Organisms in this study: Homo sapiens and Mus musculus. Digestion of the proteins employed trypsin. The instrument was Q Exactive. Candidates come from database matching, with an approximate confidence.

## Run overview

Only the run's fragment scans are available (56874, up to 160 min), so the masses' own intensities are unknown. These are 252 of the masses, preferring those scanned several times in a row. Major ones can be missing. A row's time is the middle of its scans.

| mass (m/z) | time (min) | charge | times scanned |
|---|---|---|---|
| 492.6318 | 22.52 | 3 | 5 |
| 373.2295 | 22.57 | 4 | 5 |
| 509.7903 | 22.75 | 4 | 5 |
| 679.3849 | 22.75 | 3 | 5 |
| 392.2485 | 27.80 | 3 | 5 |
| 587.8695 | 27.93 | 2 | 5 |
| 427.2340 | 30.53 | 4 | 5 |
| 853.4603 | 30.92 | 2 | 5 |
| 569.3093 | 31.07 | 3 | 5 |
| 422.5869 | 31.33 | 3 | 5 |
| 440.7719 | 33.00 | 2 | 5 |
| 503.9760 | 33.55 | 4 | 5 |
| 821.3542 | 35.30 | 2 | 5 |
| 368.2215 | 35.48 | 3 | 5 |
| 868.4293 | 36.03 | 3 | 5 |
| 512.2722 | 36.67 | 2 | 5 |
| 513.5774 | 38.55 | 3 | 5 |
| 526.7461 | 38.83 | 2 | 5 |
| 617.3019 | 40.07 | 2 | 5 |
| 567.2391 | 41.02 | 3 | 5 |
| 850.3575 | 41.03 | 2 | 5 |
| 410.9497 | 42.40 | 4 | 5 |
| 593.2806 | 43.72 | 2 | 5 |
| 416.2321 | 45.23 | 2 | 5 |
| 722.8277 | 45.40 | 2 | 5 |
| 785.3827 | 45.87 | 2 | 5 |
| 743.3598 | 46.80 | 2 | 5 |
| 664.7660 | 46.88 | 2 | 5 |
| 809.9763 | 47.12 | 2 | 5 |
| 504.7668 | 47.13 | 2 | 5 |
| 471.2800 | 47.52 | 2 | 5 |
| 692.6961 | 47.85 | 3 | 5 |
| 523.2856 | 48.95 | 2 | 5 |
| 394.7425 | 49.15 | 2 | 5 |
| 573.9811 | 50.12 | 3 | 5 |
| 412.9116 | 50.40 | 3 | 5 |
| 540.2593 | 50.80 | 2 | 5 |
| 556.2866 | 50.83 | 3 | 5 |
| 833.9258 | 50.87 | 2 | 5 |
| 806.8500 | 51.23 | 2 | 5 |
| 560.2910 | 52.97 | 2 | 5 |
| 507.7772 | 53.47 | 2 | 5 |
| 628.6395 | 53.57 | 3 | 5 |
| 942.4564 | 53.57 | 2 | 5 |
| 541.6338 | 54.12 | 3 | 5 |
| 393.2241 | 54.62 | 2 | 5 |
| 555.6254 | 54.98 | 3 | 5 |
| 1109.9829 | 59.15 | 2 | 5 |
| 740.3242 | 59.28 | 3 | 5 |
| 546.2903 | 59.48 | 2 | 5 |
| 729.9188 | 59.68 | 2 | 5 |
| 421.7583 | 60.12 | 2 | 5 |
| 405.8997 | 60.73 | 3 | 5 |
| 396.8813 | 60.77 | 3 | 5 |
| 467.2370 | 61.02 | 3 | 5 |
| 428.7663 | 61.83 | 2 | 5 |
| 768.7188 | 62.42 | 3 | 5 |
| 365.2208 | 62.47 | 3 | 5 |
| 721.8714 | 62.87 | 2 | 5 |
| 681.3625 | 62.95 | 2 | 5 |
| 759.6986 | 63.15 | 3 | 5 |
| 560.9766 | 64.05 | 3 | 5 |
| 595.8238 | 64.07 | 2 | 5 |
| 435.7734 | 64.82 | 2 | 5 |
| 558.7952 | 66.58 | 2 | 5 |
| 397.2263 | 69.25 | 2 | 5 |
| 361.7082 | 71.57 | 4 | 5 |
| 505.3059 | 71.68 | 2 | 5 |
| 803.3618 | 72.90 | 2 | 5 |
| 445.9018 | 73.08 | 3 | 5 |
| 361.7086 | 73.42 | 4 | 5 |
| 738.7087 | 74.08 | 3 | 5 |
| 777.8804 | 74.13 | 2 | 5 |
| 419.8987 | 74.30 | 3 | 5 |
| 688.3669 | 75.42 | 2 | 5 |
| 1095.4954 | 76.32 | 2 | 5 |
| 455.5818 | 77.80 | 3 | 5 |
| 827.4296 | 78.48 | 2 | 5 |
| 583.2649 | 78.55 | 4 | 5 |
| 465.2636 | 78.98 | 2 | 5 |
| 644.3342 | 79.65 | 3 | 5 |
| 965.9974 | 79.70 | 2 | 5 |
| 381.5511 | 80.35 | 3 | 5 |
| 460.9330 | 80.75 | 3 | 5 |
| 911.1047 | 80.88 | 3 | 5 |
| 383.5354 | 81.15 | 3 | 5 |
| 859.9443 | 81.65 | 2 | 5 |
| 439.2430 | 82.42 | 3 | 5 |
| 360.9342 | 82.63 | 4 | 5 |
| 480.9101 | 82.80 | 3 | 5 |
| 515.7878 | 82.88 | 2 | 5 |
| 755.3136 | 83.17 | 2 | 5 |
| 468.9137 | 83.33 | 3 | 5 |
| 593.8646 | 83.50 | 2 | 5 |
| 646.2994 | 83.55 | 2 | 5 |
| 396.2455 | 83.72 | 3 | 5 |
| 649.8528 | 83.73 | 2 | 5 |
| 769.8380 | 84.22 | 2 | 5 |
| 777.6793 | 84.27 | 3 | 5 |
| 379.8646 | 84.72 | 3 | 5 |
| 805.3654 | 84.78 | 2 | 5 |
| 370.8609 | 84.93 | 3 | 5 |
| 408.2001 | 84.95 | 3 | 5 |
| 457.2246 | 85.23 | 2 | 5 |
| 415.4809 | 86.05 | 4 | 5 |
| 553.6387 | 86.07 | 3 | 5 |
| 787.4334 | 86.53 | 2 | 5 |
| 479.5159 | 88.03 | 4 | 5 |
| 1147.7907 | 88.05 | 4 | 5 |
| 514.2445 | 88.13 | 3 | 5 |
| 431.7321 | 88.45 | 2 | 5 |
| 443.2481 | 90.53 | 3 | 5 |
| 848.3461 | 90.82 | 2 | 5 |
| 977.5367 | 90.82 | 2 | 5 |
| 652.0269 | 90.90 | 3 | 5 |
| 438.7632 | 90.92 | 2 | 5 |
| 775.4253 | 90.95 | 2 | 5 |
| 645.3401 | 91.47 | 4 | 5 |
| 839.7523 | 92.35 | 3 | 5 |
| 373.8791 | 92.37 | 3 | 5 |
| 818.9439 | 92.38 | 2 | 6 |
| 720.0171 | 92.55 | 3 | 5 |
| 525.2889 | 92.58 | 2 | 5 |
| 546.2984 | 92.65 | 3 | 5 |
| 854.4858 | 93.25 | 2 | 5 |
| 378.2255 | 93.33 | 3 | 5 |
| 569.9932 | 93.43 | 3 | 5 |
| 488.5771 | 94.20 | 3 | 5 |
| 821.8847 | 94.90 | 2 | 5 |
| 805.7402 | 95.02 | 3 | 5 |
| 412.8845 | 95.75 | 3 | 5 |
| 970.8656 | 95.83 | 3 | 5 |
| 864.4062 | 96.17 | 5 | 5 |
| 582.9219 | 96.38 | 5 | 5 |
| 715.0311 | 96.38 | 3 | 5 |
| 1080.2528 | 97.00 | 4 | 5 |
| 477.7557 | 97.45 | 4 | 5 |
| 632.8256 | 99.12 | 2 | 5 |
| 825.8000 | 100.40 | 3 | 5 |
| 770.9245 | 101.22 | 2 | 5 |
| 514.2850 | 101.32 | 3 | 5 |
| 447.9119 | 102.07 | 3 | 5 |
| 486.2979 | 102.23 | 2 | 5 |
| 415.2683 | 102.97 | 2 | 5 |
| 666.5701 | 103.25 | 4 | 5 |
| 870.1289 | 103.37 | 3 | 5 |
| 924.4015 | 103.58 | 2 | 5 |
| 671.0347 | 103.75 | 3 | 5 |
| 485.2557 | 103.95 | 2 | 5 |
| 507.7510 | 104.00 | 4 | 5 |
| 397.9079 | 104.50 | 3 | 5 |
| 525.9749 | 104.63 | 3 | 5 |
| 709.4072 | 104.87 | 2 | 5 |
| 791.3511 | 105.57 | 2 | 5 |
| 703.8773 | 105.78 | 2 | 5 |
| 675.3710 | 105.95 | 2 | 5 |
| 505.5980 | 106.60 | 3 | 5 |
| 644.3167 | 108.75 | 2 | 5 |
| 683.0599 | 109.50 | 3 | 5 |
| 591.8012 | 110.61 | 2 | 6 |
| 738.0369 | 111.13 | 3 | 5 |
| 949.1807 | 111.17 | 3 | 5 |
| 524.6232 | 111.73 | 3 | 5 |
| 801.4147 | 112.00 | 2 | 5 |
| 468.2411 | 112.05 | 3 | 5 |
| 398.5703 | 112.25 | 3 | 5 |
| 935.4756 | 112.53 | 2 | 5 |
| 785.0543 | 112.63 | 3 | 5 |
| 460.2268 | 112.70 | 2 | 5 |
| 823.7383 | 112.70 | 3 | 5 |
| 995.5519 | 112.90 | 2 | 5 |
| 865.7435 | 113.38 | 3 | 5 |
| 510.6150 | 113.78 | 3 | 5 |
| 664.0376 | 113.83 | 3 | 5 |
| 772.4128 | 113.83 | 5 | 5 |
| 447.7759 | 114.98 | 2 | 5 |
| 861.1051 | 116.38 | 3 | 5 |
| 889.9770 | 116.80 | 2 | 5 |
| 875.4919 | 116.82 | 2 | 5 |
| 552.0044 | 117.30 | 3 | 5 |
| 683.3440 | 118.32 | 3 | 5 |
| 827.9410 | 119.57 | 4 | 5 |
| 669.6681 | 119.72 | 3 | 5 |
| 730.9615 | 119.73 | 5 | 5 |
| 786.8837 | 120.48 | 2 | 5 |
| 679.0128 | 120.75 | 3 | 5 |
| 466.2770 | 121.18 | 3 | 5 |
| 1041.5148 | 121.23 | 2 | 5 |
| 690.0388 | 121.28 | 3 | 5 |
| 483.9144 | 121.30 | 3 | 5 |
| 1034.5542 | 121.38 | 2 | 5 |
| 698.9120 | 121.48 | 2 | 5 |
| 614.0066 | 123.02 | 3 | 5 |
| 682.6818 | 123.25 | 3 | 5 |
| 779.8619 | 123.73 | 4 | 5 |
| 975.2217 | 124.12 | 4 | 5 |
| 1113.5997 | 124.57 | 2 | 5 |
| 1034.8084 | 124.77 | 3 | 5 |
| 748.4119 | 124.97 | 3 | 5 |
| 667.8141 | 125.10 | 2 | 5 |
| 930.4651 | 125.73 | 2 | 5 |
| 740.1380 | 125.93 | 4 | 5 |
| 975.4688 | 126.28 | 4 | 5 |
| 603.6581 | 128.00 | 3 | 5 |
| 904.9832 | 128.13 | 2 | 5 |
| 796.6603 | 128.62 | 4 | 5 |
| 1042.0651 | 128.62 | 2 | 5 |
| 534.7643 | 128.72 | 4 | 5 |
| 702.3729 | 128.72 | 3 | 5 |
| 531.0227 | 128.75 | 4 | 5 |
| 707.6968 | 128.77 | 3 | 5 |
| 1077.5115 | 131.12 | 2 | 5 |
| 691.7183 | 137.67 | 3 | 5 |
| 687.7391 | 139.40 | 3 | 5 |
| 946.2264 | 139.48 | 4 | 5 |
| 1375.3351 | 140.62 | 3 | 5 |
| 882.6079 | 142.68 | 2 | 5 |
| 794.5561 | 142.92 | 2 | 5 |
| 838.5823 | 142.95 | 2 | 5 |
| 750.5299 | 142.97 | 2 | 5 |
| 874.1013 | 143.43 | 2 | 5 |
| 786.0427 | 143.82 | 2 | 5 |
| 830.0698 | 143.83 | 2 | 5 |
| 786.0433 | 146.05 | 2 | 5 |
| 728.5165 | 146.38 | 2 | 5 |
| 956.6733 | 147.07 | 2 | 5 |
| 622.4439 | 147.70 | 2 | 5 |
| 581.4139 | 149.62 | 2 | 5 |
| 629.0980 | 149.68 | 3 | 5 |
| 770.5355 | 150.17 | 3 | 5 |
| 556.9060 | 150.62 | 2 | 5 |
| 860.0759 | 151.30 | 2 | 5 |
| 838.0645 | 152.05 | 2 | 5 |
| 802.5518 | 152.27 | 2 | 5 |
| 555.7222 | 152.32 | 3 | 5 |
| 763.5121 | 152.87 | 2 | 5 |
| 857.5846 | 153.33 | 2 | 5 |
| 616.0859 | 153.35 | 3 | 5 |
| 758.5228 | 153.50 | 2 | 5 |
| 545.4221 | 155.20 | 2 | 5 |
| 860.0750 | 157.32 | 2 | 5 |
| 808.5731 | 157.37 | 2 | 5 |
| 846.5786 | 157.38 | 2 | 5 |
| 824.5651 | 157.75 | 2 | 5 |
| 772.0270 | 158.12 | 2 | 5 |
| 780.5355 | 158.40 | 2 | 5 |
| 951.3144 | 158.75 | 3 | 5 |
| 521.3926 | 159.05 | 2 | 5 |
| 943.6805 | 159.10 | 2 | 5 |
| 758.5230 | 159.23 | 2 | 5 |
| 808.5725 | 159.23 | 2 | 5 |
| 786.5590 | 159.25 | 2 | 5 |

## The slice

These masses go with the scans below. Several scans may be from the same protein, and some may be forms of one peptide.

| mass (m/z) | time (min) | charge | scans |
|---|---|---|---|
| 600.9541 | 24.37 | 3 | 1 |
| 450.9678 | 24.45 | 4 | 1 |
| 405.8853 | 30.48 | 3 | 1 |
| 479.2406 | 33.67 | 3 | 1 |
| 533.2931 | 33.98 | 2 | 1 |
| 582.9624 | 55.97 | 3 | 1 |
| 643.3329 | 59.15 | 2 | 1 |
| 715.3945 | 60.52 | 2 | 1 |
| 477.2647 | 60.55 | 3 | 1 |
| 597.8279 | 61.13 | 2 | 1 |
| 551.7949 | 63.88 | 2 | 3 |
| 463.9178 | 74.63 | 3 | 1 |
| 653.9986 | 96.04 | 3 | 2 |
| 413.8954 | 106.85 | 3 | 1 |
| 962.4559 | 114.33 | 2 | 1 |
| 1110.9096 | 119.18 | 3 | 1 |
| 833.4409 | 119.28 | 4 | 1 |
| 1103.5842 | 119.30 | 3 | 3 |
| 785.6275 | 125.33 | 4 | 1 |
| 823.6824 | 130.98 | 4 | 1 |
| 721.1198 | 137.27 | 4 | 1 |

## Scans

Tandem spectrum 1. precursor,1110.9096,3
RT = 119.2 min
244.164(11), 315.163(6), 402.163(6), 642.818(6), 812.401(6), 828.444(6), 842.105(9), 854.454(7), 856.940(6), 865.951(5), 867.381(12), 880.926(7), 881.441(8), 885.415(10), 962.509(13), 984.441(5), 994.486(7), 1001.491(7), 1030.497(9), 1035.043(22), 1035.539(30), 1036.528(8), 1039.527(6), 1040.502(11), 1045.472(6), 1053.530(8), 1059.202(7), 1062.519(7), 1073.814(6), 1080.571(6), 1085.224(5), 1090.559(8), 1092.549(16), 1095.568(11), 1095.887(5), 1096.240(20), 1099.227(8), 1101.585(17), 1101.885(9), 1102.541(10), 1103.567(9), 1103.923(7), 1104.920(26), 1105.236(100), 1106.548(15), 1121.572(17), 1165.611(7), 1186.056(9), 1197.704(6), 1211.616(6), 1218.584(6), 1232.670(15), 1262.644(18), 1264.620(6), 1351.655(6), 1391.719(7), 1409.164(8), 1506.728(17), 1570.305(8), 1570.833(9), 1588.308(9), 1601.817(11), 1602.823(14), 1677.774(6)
Peptide call: LNSVQSSERPLFLVHPIEGSTTVFHSLASR and a sodium ion in place of a proton (+21.982 Da), position not fixed by the fragments
Est. probability: 40%
Also possible: none in contention
Fragment assignments: {"315.163": "b3", "812.401": "y15^2+", "854.454": "b15^2+", "880.926": "y16^2+", "1001.491": "b9", "1035.043": "b18^2+", "1035.539": "b18^2+ isotope", "1101.585": "y10-NH3", "1104.920": "p-H2O^3+", "1105.236": "p-NH3^3+", "1165.611": "y21^2+", "1211.616": "b11", "1262.644": "y12", "1570.305": "b29-NH3^2+", "1570.833": "b14"}

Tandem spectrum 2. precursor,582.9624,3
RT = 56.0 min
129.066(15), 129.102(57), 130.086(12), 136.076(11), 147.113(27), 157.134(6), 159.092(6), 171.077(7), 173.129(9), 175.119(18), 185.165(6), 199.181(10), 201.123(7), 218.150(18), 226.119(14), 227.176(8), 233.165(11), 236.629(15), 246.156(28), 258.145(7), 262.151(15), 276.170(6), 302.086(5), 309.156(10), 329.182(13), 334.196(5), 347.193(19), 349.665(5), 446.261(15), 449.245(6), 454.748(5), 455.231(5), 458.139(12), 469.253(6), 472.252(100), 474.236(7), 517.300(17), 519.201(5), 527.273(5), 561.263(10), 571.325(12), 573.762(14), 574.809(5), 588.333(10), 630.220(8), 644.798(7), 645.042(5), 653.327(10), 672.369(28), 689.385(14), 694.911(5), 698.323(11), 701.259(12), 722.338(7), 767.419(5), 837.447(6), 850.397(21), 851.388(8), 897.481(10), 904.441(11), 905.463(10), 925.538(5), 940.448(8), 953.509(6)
Peptide call: GASTFKEEPQTVPEAR
Est. probability: 99%
Also possible: none in contention
Fragment assignments: {"129.066": "b2", "175.119": "y1", "236.629": "y4^2+", "246.156": "y2", "329.182": "internal QTV", "449.245": "y8^2+", "472.252": "y4", "571.325": "y5", "672.369": "y6", "850.397": "b8", "897.481": "y8"}

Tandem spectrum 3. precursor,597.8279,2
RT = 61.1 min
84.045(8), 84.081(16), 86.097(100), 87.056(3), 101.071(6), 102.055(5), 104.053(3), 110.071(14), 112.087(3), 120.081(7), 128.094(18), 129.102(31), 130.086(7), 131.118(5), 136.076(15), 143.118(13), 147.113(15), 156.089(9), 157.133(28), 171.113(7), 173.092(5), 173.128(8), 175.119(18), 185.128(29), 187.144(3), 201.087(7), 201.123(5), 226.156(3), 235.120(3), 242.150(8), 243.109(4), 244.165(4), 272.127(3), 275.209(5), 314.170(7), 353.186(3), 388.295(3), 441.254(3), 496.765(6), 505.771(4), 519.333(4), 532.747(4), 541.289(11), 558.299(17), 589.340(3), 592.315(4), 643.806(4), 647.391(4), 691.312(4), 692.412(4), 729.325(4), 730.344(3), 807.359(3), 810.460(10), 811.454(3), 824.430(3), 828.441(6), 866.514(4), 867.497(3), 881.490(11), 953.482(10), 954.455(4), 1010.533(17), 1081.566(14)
Peptide call: IAEAYQMLKK
Est. probability: 90%
Also possible: none in contention
Fragment assignments: {"84.045": "immonium E-H2O", "84.081": "immonium K-NH3", "86.097": "immonium L/I", "101.071": "immonium Q", "102.055": "immonium E", "104.053": "immonium M", "129.102": "y1-H2O", "130.086": "y1-NH3", "136.076": "immonium Y", "147.113": "y1", "157.133": "a2", "173.092": "internal AE-CO", "185.128": "b2", "201.087": "internal AE", "275.209": "y2", "314.170": "b3", "388.295": "y3", "496.765": "y8-H2O^2+", "505.771": "y8^2+", "519.333": "y4", "541.289": "y9^2+", "647.391": "y5", "810.460": "y6", "881.490": "y7", "1010.533": "y8", "1081.566": "y9"}

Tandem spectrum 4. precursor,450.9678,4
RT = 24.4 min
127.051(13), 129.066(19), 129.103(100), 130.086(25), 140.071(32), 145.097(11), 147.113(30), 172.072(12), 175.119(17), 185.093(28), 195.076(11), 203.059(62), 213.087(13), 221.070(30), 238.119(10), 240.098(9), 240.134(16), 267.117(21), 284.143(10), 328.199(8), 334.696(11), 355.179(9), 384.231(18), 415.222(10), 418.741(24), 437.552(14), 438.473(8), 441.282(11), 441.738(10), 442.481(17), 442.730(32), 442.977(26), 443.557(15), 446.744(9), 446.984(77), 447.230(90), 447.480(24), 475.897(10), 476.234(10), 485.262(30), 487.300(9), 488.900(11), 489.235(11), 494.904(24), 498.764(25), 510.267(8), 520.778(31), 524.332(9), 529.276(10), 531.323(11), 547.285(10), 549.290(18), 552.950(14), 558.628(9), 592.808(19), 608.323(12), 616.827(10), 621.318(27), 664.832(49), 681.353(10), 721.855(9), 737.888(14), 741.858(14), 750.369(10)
Peptide call: ETAGNSGSTHEGREQLK
Est. probability: 99%
Also possible: none in contention
Fragment assignments: {"129.103": "y1-H2O", "130.086": "y1-NH3", "147.113": "y1", "213.087": "b2-H2O", "328.199": "y5-H2O^2+", "443.557": "y12^3+", "498.764": "y8^2+", "549.290": "y9^2+", "592.808": "y10^2+", "621.318": "y11^2+", "664.832": "y12^2+", "721.855": "y13^2+", "741.858": "y14-NH3^2+", "750.369": "y14^2+"}

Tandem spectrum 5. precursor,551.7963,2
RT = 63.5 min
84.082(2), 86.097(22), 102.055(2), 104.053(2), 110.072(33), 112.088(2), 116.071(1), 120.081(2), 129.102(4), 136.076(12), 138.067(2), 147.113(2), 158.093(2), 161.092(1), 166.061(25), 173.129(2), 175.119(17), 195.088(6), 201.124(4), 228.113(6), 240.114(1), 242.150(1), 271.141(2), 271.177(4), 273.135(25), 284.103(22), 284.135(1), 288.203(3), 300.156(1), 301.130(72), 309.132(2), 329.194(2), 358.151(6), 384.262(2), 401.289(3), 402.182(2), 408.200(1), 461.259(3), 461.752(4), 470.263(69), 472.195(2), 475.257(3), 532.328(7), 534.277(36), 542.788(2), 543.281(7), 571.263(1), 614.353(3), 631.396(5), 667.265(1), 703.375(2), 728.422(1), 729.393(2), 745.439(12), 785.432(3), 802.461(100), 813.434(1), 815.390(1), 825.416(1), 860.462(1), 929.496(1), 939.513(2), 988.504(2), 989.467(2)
Peptide call: YHGNVMLLR
Est. probability: 99%
Also possible: none in contention
Fragment assignments: {"86.097": "immonium L/I", "104.053": "immonium M", "110.072": "immonium H", "112.088": "immonium R-NH3", "136.076": "immonium Y", "158.093": "y1-NH3", "175.119": "y1", "195.088": "internal HG", "271.141": "internal GNV", "271.177": "y2-NH3", "273.135": "a2", "288.203": "y2", "301.130": "b2", "309.132": "internal HGN", "358.151": "b3", "384.262": "y3-NH3", "401.289": "y3", "402.182": "internal GNVM", "408.200": "b7^2+", "461.752": "y8-NH3^2+", "470.263": "y8^2+", "472.195": "b4", "532.328": "y4", "542.788": "p-H2O^2+", "543.281": "p-NH3^2+", "571.263": "b5", "631.396": "y5", "745.439": "y6", "785.432": "y7-NH3", "802.461": "y7", "815.390": "b7", "939.513": "y8"}

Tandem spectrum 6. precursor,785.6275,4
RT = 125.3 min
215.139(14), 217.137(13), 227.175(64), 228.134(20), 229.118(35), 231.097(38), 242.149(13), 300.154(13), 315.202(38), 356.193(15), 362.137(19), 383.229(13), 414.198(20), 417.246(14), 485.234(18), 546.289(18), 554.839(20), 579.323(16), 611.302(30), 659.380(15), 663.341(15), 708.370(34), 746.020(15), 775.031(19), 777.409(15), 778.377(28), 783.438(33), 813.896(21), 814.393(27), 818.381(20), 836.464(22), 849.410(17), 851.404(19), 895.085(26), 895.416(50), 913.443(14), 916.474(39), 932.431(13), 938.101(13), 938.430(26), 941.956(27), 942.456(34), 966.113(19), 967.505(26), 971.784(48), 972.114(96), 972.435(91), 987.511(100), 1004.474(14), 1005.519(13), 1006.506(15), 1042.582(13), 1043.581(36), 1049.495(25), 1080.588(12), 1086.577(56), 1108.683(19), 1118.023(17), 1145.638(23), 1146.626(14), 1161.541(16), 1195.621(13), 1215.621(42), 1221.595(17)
Peptide call: LLTEMVMSHSQGGAAAGSSEDLMKELYQR
Est. probability: 99%
Also possible: none in contention
Fragment assignments: {"227.175": "b2", "362.137": "internal TEM", "579.323": "y4", "708.370": "y5", "778.377": "y13^2+", "813.896": "y14^2+", "814.393": "y14^2+ isotope", "818.381": "y23^3+", "836.464": "y6", "849.410": "y15^2+", "851.404": "y24^3+", "895.085": "y25^3+", "895.416": "y25^3+ isotope", "913.443": "y17^2+", "938.101": "y26^3+", "938.430": "y26^3+ isotope", "941.956": "y18^2+", "942.456": "y18^2+ isotope", "967.505": "y7", "971.784": "y27^3+", "972.114": "y27^3+ isotope", "1049.495": "y20^2+", "1080.588": "y8", "1118.023": "y21^2+", "1161.541": "y22^2+", "1195.621": "y9"}

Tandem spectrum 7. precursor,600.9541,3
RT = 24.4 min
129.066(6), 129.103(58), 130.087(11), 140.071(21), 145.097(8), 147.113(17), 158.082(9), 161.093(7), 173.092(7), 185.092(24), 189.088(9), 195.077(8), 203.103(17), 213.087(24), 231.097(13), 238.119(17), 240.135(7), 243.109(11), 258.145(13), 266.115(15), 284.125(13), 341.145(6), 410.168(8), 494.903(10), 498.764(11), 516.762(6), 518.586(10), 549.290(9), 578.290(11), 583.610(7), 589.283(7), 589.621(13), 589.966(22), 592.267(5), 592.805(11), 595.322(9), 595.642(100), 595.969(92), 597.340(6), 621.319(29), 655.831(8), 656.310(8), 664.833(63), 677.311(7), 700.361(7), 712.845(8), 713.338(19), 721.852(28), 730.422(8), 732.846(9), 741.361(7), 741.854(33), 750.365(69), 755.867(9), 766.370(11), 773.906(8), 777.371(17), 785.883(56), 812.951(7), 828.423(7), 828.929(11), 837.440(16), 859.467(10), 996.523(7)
The same neutral mass as scan 4, in a different charge state and at about the same time. Recurring here: scan 4's y1, y8^2+, y9^2+, y10^2+, y11^2+, y12^2+, y13^2+ and y14^2+.
Peptide call: ETAGNSGSTHEGREQLK
Est. probability: 99%
Also possible: none in contention
Fragment assignments: {"129.066": "internal AG", "129.103": "y1-H2O", "130.087": "y1-NH3", "145.097": "internal TA-CO", "147.113": "y1", "161.093": "internal ST-CO", "173.092": "internal TA", "189.088": "internal ST", "203.103": "a2", "213.087": "b2-H2O", "231.097": "b2", "243.109": "internal AGN", "284.125": "b3-H2O", "341.145": "b4-H2O", "498.764": "y8^2+", "549.290": "y9^2+", "592.805": "y10^2+", "621.319": "y11^2+", "655.831": "y12-H2O^2+", "664.833": "y12^2+", "712.845": "y13-H2O^2+", "713.338": "y13-NH3^2+", "721.852": "y13^2+", "730.422": "y6", "741.361": "y14-H2O^2+", "741.854": "y14-NH3^2+", "750.365": "y14^2+", "777.371": "y15-NH3^2+", "785.883": "y15^2+", "859.467": "y7", "996.523": "y8"}

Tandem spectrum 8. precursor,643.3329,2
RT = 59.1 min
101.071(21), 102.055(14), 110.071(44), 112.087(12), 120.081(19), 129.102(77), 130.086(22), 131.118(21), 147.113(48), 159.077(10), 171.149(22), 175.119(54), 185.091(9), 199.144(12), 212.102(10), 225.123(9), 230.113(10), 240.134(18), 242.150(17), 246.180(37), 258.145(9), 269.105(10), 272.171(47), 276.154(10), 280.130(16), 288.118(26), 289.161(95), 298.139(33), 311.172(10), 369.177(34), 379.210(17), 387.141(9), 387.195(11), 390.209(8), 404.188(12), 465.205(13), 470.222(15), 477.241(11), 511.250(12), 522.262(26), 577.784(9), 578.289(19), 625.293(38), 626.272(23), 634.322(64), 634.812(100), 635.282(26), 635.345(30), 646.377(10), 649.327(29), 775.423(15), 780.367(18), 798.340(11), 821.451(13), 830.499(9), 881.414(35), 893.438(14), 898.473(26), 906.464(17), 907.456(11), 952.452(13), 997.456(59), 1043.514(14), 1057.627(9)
Peptide call: LQHMTLAEDVK with an M+1 precursor
Est. probability: 99%
Also possible: none in contention
Fragment assignments: {"101.071": "immonium Q", "102.055": "immonium E", "110.071": "immonium H", "129.102": "y1-H2O", "130.086": "y1-NH3", "147.113": "y1", "225.123": "b2-NH3", "242.150": "b2", "246.180": "y2", "379.210": "b3", "511.250": "b9-H2O^2+", "522.262": "y9^2+", "577.784": "y10-NH3^2+", "578.289": "y10-NH3^2+ isotope", "634.322": "p-NH3^2+", "775.423": "y7", "906.464": "y8", "1043.514": "y9"}

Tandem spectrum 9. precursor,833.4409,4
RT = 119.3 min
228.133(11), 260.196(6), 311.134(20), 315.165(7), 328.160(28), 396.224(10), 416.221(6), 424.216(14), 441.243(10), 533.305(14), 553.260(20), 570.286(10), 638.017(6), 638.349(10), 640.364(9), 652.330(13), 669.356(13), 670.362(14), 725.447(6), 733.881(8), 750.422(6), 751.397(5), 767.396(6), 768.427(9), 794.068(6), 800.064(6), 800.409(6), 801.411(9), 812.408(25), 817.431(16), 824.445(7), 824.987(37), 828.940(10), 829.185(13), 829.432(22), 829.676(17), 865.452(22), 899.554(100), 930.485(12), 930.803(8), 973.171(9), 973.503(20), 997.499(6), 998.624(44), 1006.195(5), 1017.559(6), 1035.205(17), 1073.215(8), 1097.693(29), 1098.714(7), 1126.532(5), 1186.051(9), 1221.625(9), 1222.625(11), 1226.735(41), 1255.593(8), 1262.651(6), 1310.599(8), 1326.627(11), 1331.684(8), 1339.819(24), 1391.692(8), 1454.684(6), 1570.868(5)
Peptide call: no confident match

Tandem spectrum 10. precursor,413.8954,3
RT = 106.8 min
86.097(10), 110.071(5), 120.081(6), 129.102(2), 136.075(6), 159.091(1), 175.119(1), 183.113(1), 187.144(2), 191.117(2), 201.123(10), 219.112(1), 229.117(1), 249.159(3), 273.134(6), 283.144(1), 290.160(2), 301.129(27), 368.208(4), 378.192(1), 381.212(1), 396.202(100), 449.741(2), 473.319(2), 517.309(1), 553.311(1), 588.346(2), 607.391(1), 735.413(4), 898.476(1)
Peptide call: DLLYFDGLRK
Est. probability: 99%
Also possible: none in contention
Fragment assignments: {"86.097": "immonium L/I", "120.081": "immonium F", "129.102": "y1-H2O", "136.075": "immonium Y", "201.123": "a2", "229.117": "b2", "368.208": "y6^2+", "449.741": "y7^2+", "473.319": "y4", "588.346": "y5", "735.413": "y6", "898.476": "y7"}

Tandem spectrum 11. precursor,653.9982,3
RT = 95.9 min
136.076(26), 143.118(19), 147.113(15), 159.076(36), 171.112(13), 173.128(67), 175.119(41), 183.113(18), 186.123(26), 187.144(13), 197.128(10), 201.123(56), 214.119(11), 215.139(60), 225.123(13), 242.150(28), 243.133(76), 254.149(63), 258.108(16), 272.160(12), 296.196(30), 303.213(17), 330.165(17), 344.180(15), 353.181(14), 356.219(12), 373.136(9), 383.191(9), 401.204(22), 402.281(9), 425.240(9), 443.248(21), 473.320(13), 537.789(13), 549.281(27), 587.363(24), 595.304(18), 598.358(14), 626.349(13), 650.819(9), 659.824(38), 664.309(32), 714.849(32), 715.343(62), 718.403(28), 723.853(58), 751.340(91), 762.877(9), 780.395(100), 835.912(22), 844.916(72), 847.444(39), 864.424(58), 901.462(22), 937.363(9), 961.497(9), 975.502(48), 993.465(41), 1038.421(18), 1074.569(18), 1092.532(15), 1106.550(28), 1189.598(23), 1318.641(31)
Peptide call: ASLELQEDVQEMNAVRK
Est. probability: 99%
Also possible: none in contention
Fragment assignments: {"143.118": "internal AV-CO", "147.113": "y1", "159.076": "b2", "171.112": "internal AV", "173.128": "internal SL-CO", "183.113": "internal SL-H2O", "201.123": "internal SL", "215.139": "internal LE-CO", "225.123": "internal LE-H2O", "242.150": "internal LQ", "243.133": "internal LE", "254.149": "b3-H2O", "258.108": "internal QE", "272.160": "b3", "303.213": "y2", "330.165": "internal SLE", "356.219": "internal LEL", "373.136": "internal QED", "383.191": "b4-H2O", "401.204": "b4", "402.281": "y3", "443.248": "internal SLEL", "473.320": "y4", "537.789": "y9^2+", "587.363": "y5", "595.304": "y10^2+", "650.819": "y11-H2O^2+", "659.824": "y11^2+", "714.849": "y12-H2O^2+", "715.343": "y12-NH3^2+", "718.403": "y6", "723.853": "y12^2+", "780.395": "y13^2+", "835.912": "y14-H2O^2+", "844.916": "y14^2+", "847.444": "y7", "901.462": "y15^2+", "975.502": "y8", "1074.569": "y9", "1189.598": "y10", "1318.641": "y11"}

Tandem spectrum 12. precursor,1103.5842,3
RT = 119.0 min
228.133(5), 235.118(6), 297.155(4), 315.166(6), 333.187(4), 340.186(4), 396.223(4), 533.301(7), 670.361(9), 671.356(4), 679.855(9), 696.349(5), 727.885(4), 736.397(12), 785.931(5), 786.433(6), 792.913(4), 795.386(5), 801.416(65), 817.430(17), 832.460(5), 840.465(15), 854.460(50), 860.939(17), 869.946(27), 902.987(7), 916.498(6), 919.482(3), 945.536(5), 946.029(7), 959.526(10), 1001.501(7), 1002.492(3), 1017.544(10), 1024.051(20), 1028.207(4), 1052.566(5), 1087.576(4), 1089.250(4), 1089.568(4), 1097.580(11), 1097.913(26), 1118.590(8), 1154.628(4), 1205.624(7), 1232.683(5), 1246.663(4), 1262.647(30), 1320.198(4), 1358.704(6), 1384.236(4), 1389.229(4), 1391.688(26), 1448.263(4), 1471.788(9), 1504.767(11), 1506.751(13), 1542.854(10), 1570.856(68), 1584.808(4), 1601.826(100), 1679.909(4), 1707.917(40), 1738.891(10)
Peptide call: LNSVQSSERPLFLVHPIEGSTTVFHSLASR
Est. probability: 99%
Also possible: none in contention
Fragment assignments: {"228.133": "b2", "235.118": "internal HP", "297.155": "b3-H2O", "315.166": "b3", "333.187": "y3", "340.186": "internal PIE", "396.223": "b4-H2O", "533.301": "y5", "670.361": "y6", "679.855": "b12^2+", "696.349": "y13^2+", "727.885": "b13-NH3^2+", "736.397": "b13^2+", "785.931": "b14^2+", "786.433": "b14^2+ isotope", "801.416": "y15^2+", "817.430": "y7", "854.460": "b15^2+", "860.939": "y16-H2O^2+", "869.946": "y16^2+", "902.987": "b16^2+", "916.498": "y8", "919.482": "y17^2+", "959.526": "b17^2+", "1001.501": "b9", "1017.544": "y9", "1024.051": "b18^2+", "1052.566": "b19^2+", "1097.580": "p-H2O^3+", "1097.913": "p-NH3^3+", "1118.590": "y10", "1154.628": "y21^2+", "1205.624": "y11", "1232.683": "y22^2+", "1246.663": "b23^2+", "1262.647": "y12", "1320.198": "b24^2+", "1358.704": "b12", "1384.236": "y25^2+", "1391.688": "y13", "1448.263": "y26^2+", "1471.788": "b13", "1504.767": "y14", "1542.854": "a14", "1570.856": "b14", "1584.808": "y15-NH3", "1601.826": "y15", "1679.909": "a15", "1707.917": "b15", "1738.891": "y16"}

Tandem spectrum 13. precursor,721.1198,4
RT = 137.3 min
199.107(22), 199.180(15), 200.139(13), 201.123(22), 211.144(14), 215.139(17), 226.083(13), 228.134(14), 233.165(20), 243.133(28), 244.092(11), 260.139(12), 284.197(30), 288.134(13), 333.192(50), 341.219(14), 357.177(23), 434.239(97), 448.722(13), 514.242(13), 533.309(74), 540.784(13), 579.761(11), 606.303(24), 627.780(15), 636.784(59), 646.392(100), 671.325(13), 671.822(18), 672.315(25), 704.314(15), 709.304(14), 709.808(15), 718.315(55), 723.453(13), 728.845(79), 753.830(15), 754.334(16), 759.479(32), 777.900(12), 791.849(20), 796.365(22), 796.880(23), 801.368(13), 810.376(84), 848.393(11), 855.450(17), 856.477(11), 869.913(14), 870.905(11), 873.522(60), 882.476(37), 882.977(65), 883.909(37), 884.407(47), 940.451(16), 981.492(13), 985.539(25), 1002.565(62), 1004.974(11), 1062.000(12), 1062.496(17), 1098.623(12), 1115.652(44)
Peptide call: IAPTPHHTPQMMNYFLENLLVTWK
Est. probability: 99%
Also possible: none in contention
Fragment assignments: {"199.107": "internal PT", "200.139": "internal NL-CO", "201.123": "internal VT", "215.139": "internal LE-CO", "226.083": "internal EN-H2O", "228.134": "internal NL", "243.133": "internal LE", "244.092": "internal EN", "260.139": "internal TW-CO", "288.134": "internal TW", "333.192": "y2", "341.219": "internal NLL", "357.177": "internal LEN", "434.239": "y3", "533.309": "y4", "540.784": "b10^2+", "606.303": "b11^2+", "646.392": "y5", "671.325": "internal PTPHHT", "671.822": "b12^2+", "728.845": "b13^2+", "759.479": "y6", "801.368": "b14-H2O^2+", "810.376": "b14^2+", "855.450": "b8", "873.522": "y7", "883.909": "b15^2+", "884.407": "b15^2+ isotope", "940.451": "b16^2+", "985.539": "y8-NH3", "1002.565": "y8", "1004.974": "b17^2+", "1062.000": "b18^2+", "1062.496": "b18^2+ isotope", "1098.623": "y9-NH3", "1115.652": "y9"}

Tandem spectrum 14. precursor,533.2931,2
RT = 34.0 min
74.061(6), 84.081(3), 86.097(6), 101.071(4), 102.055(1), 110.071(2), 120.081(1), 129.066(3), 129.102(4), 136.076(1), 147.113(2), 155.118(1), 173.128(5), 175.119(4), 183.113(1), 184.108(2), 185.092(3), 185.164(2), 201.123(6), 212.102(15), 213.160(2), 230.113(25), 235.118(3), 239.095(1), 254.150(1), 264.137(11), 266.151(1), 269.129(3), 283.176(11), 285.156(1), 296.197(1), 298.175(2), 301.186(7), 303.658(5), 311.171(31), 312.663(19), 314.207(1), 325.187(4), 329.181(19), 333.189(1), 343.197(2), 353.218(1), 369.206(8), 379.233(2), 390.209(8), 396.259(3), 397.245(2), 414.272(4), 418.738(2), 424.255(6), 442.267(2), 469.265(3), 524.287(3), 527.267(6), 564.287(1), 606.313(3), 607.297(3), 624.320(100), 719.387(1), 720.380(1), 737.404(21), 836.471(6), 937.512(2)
Peptide call: QTVYVRSGR
Est. probability: 70%
Also possible: none in contention
Fragment assignments: {"74.061": "immonium T", "101.071": "a1", "136.076": "immonium Y", "175.119": "y1", "212.102": "b2-H2O", "230.113": "b2", "301.186": "a3", "311.171": "b3-H2O", "329.181": "b3", "369.206": "y6^2+", "418.738": "y7^2+", "469.265": "y8^2+", "524.287": "p-H2O^2+", "719.387": "y6-H2O", "720.380": "y6-NH3", "737.404": "y6", "836.471": "y7", "937.512": "y8"}

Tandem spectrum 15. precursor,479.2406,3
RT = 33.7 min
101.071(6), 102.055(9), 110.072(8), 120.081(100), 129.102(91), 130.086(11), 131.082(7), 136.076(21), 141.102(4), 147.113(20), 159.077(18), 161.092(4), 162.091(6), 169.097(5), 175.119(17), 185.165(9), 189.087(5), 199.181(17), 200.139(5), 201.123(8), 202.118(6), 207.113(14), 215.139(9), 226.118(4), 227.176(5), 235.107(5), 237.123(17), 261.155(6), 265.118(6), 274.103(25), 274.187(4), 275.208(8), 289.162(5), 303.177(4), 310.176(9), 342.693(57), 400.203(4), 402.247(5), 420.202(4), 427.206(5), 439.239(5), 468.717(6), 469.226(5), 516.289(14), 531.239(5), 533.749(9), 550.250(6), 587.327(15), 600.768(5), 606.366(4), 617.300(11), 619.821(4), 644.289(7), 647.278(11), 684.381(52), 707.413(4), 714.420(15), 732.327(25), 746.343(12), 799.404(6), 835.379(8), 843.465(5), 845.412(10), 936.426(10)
Peptide call: VKFTQQNYHDR
Est. probability: 90%
Also possible: none in contention
Fragment assignments: {"101.071": "immonium Q", "110.072": "immonium H", "120.081": "immonium F", "136.076": "immonium Y", "175.119": "y1", "427.206": "y3", "531.239": "y8^2+", "587.327": "b5-NH3"}

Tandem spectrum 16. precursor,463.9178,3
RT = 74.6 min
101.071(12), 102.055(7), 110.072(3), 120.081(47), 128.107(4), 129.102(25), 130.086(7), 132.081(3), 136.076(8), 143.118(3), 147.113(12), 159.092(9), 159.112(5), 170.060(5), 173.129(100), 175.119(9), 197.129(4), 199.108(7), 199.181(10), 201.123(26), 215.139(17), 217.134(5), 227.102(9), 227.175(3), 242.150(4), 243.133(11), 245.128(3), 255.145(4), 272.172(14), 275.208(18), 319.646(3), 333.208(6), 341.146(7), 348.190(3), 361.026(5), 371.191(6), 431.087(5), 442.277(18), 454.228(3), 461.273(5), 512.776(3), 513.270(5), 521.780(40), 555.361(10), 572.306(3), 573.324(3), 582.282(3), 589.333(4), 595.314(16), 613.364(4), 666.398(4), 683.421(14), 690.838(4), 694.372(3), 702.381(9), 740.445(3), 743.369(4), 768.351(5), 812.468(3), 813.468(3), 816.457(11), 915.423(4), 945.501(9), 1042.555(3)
Peptide call: SLFPENLQADKK
Est. probability: 99%
Also possible: none in contention
Fragment assignments: {"101.071": "immonium Q", "102.055": "immonium E", "120.081": "immonium F", "129.102": "y1-H2O", "130.086": "y1-NH3", "147.113": "y1", "173.129": "a2", "199.108": "internal PE-CO", "201.123": "b2", "217.134": "internal FP-CO", "227.102": "internal PE", "242.150": "internal LQ", "245.128": "internal FP", "275.208": "y2", "341.146": "internal PEN", "348.190": "b3", "454.228": "internal PENL", "461.273": "y4", "512.776": "y9-H2O^2+", "513.270": "y9-NH3^2+", "521.780": "y9^2+", "572.306": "y5-NH3", "589.333": "y5", "595.314": "y10^2+", "816.457": "y7", "945.501": "y8", "1042.555": "y9"}

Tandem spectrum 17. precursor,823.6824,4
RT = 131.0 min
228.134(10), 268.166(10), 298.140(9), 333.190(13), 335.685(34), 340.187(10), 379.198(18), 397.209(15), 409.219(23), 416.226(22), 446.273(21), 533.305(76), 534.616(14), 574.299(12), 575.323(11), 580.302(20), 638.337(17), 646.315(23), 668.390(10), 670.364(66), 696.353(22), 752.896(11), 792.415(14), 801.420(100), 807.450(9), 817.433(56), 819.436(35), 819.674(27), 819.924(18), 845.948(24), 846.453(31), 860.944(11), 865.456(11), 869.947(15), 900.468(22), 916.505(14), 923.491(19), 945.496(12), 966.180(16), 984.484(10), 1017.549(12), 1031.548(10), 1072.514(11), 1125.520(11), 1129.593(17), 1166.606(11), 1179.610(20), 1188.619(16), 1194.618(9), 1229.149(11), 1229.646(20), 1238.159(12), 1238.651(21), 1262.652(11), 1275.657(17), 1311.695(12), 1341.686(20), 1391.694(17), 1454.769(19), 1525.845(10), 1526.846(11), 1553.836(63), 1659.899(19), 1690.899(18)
Relative to scan 12, this peptide measures about 17.03 Da lighter. The peaks in common include scan 12's y7, y8, y9, y12, y13, y13^2+, y15^2+ and y16^2+. Shifted by that mass: scan 12's b3 to 298.140, b9 to 984.484, b12 to 1341.686, b13 to 1454.769, b14 to 1553.836.
Peptide call: LN[Ammonia-loss]SVQSSERPLFLVHPIEGSTTVFHSLASR
Est. probability: 50%
Also possible: none in contention
Fragment assignments: {"228.134": "internal VQ", "298.140": "b3", "333.190": "y3", "335.685": "y6^2+", "340.187": "internal PIE", "379.198": "b4-H2O", "397.209": "b4", "409.219": "y7^2+", "446.273": "y4", "533.305": "y5", "534.616": "y15^3+", "580.302": "y16^3+", "670.364": "y6", "696.353": "y13^2+", "752.896": "y14^2+", "792.415": "y15-H2O^2+", "801.420": "y15^2+", "817.433": "y7", "819.436": "p-NH3^4+", "845.948": "b15^2+", "846.453": "b15^2+ isotope", "860.944": "y16-H2O^2+", "869.947": "y16^2+", "916.505": "y8", "984.484": "b9", "1017.549": "y9", "1129.593": "b21-NH3^2+", "1179.610": "b22-H2O^2+", "1188.619": "b22^2+", "1194.618": "b11", "1229.149": "b23-H2O^2+", "1229.646": "b23-NH3^2+", "1238.159": "b23^2+", "1238.651": "b23^2+ isotope", "1262.652": "y12", "1311.695": "b24^2+", "1341.686": "b12", "1391.694": "y13", "1454.769": "b13", "1525.845": "a14", "1526.846": "a14 isotope", "1553.836": "b14", "1690.899": "b15"}

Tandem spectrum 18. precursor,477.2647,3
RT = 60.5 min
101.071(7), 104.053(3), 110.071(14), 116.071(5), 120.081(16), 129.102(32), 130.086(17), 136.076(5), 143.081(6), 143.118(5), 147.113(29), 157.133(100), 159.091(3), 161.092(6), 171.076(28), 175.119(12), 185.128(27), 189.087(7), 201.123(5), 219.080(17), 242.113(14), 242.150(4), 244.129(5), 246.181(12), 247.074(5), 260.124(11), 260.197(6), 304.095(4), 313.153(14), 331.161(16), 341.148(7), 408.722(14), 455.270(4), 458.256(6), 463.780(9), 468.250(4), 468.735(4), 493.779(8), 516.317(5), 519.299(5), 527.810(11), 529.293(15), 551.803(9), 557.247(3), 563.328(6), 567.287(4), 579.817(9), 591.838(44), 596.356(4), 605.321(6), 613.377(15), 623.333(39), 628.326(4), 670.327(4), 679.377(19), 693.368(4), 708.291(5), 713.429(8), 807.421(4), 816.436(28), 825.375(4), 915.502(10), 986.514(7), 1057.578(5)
Peptide call: ALSTAAVHYQQIK
Est. probability: 99%
Also possible: none in contention
Fragment assignments: {"101.071": "immonium Q", "110.071": "immonium H", "129.102": "y1-H2O", "130.086": "y1-NH3", "136.076": "immonium Y", "143.081": "internal AA", "147.113": "y1", "157.133": "a2", "161.092": "internal ST-CO", "171.076": "internal ST-H2O", "185.128": "b2", "189.087": "internal ST", "201.123": "internal LS", "242.113": "internal STA-H2O", "242.150": "internal QI", "244.129": "internal TAA", "260.124": "internal STA", "260.197": "y2", "331.161": "internal STAA", "408.722": "y6^2+", "458.256": "y7^2+", "493.779": "y8^2+", "516.317": "y4", "529.293": "y9^2+", "557.247": "internal HYQQ", "579.817": "y10^2+", "623.333": "y11^2+", "679.377": "y5", "816.436": "y6", "915.502": "y7", "1057.578": "y9"}

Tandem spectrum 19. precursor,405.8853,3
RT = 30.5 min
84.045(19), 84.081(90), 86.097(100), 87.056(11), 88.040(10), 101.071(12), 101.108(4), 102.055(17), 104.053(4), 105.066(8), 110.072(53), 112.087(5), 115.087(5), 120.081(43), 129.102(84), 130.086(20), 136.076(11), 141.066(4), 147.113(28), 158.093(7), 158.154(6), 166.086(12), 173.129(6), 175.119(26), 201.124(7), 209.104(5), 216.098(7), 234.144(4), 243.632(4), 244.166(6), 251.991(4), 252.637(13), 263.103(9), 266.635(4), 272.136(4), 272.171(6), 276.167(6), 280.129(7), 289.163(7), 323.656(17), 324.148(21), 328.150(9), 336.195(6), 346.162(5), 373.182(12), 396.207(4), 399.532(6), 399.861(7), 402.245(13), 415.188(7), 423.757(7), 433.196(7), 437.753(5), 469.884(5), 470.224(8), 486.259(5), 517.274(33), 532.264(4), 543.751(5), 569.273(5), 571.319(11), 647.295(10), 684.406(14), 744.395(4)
Peptide call: SQKQNIDINR
Est. probability: 99%
Also possible: none in contention
Fragment assignments: {"84.045": "immonium Q-NH3", "84.081": "immonium K-NH3", "86.097": "immonium L/I", "87.056": "immonium N", "88.040": "immonium D", "101.071": "immonium Q", "101.108": "immonium K", "112.087": "immonium R-NH3", "158.093": "y1-NH3", "175.119": "y1", "216.098": "b2", "272.136": "y2-NH3", "289.163": "y2", "402.245": "y3", "517.274": "y4", "569.273": "b5-NH3", "744.395": "y6"}

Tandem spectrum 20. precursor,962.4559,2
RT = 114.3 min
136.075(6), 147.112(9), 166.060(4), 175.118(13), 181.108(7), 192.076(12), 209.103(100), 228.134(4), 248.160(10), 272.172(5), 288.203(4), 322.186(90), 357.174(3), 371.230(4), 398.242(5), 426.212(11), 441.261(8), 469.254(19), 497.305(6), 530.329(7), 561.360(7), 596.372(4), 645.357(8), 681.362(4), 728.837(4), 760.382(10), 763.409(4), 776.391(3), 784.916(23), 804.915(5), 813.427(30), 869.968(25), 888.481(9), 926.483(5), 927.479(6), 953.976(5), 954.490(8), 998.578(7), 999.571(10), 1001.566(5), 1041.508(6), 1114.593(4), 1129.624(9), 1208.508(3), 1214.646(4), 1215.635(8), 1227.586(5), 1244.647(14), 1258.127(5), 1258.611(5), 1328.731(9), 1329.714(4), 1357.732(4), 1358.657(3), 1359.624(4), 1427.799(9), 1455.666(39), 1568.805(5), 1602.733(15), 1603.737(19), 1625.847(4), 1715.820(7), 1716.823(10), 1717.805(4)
Peptide call: AHIFPMADDYSDSLITK
Est. probability: 90%
Also possible: none in contention
Fragment assignments: {"136.075": "immonium Y", "147.112": "y1", "181.108": "a2", "209.103": "b2", "248.160": "y2", "322.186": "b3", "441.261": "a4", "469.254": "b4", "561.360": "y5", "926.483": "y8", "927.479": "y8 isotope", "1041.508": "y9", "1455.666": "y13", "1602.733": "y14", "1603.737": "y14 isotope", "1715.820": "y15", "1716.823": "y15 isotope"}

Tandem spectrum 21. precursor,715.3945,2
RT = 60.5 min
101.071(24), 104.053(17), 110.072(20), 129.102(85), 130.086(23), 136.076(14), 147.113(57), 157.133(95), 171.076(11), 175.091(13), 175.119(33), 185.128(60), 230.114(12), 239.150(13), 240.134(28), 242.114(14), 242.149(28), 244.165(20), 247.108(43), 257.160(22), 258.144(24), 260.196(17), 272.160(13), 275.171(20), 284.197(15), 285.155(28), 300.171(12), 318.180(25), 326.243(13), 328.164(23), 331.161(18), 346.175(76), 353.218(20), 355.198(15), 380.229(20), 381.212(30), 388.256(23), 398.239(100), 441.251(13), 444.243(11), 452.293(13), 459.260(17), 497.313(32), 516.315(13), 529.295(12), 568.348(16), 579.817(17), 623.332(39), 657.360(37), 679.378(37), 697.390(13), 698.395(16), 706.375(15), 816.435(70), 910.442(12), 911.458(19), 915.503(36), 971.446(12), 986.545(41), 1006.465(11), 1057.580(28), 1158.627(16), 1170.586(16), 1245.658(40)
The same neutral mass as scan 18, in a different charge state and at about the same time. The peaks in common include scan 18's y4, y5, y6, y7, y9, y9^2+, y10^2+ and y11^2+.
Peptide call: ALSTAAVHYQQIK
Est. probability: 99%
Also possible: none in contention
Fragment assignments: {"101.071": "immonium Q", "110.072": "immonium H", "129.102": "y1-H2O", "130.086": "y1-NH3", "136.076": "immonium Y", "147.113": "y1", "157.133": "a2", "185.128": "b2", "242.149": "internal QI", "244.165": "a3", "260.196": "y2", "272.160": "b3", "331.161": "internal STAA", "355.198": "b4-H2O", "388.256": "y3", "444.243": "b5", "516.315": "y4", "529.295": "y9^2+", "579.817": "y10^2+", "623.332": "y11^2+", "679.378": "y5", "816.435": "y6", "915.503": "y7", "986.545": "y8", "1057.580": "y9", "1158.627": "y10", "1170.586": "b11", "1245.658": "y11"}

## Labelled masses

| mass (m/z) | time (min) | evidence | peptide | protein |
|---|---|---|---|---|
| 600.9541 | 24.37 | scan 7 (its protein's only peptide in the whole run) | ETAGNSGSTHEGREQLK | VIPAS39 (rests on one peptide) |
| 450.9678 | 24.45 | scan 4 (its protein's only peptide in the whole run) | ETAGNSGSTHEGREQLK | VIPAS39 (rests on one peptide) |
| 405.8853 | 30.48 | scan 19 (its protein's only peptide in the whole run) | SQKQNIDINR | DOCK1 (rests on one peptide) |
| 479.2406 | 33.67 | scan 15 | VKFTQQNYHDR | GTPBP4 |
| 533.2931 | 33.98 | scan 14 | QTVYVRSGR (uncertain) | - |
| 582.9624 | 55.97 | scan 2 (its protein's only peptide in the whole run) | GASTFKEEPQTVPEAR | JUNB (rests on one peptide) |
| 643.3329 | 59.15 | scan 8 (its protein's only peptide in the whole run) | LQHMTLAEDVK with an M+1 precursor | NANP (rests on one peptide) |
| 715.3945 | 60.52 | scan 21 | ALSTAAVHYQQIK | ALAS1 |
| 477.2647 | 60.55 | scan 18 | ALSTAAVHYQQIK | ALAS1 |
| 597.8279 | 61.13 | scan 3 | IAEAYQMLKK | GGA1 |
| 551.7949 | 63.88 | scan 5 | YHGNVMLLR | FASN |
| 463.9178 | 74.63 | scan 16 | SLFPENLQADKK | MYO1E |
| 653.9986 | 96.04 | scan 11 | ASLELQEDVQEMNAVRK | ALAS1 |
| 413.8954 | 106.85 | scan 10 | DLLYFDGLRK | PKP3 |
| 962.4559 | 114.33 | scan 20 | AHIFPMADDYSDSLITK | ALAS1 |
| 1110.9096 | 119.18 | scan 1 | LNSVQSSERPLFLVHPIEGSTTVFHSLASR + a sodium ion in place of a proton (+21.982 Da) (site open) (only a guess) | FASN, if the peptide is right |
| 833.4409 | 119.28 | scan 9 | no label | - |
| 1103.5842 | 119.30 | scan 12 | LNSVQSSERPLFLVHPIEGSTTVFHSLASR | FASN |
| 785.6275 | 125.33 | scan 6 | LLTEMVMSHSQGGAAAGSSEDLMKELYQR | GGA1 |
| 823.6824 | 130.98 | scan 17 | LN[Ammonia-loss]SVQSSERPLFLVHPIEGSTTVFHSLASR (uncertain) | FASN, if the peptide is right |
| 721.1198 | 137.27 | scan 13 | IAPTPHHTPQMMNYFLENLLVTWK | ALAS1 |

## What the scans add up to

- Scans 3 and 6: 2 peptides of ADP-ribosylation factor-binding protein GGA1 (GGA1, Q9UJY5). These scans cover residues 132-141 and 227-255 of its 639 residues.
- Scans 5 and 12: 2 peptides of Fatty acid synthase (FASN, P49327). These scans cover residues 2234-2263 and 2439-2447 of its 2511 residues. Scans 1 and 17 may belong here too.
- Scans 11, 13, 18, 20 and 21: 4 peptides of 5-aminolevulinate synthase, non-specific, mitochondrial (ALAS1, P13196). These scans cover residues 47-59, 126-142, 226-242 and 572-595 of its 640 residues.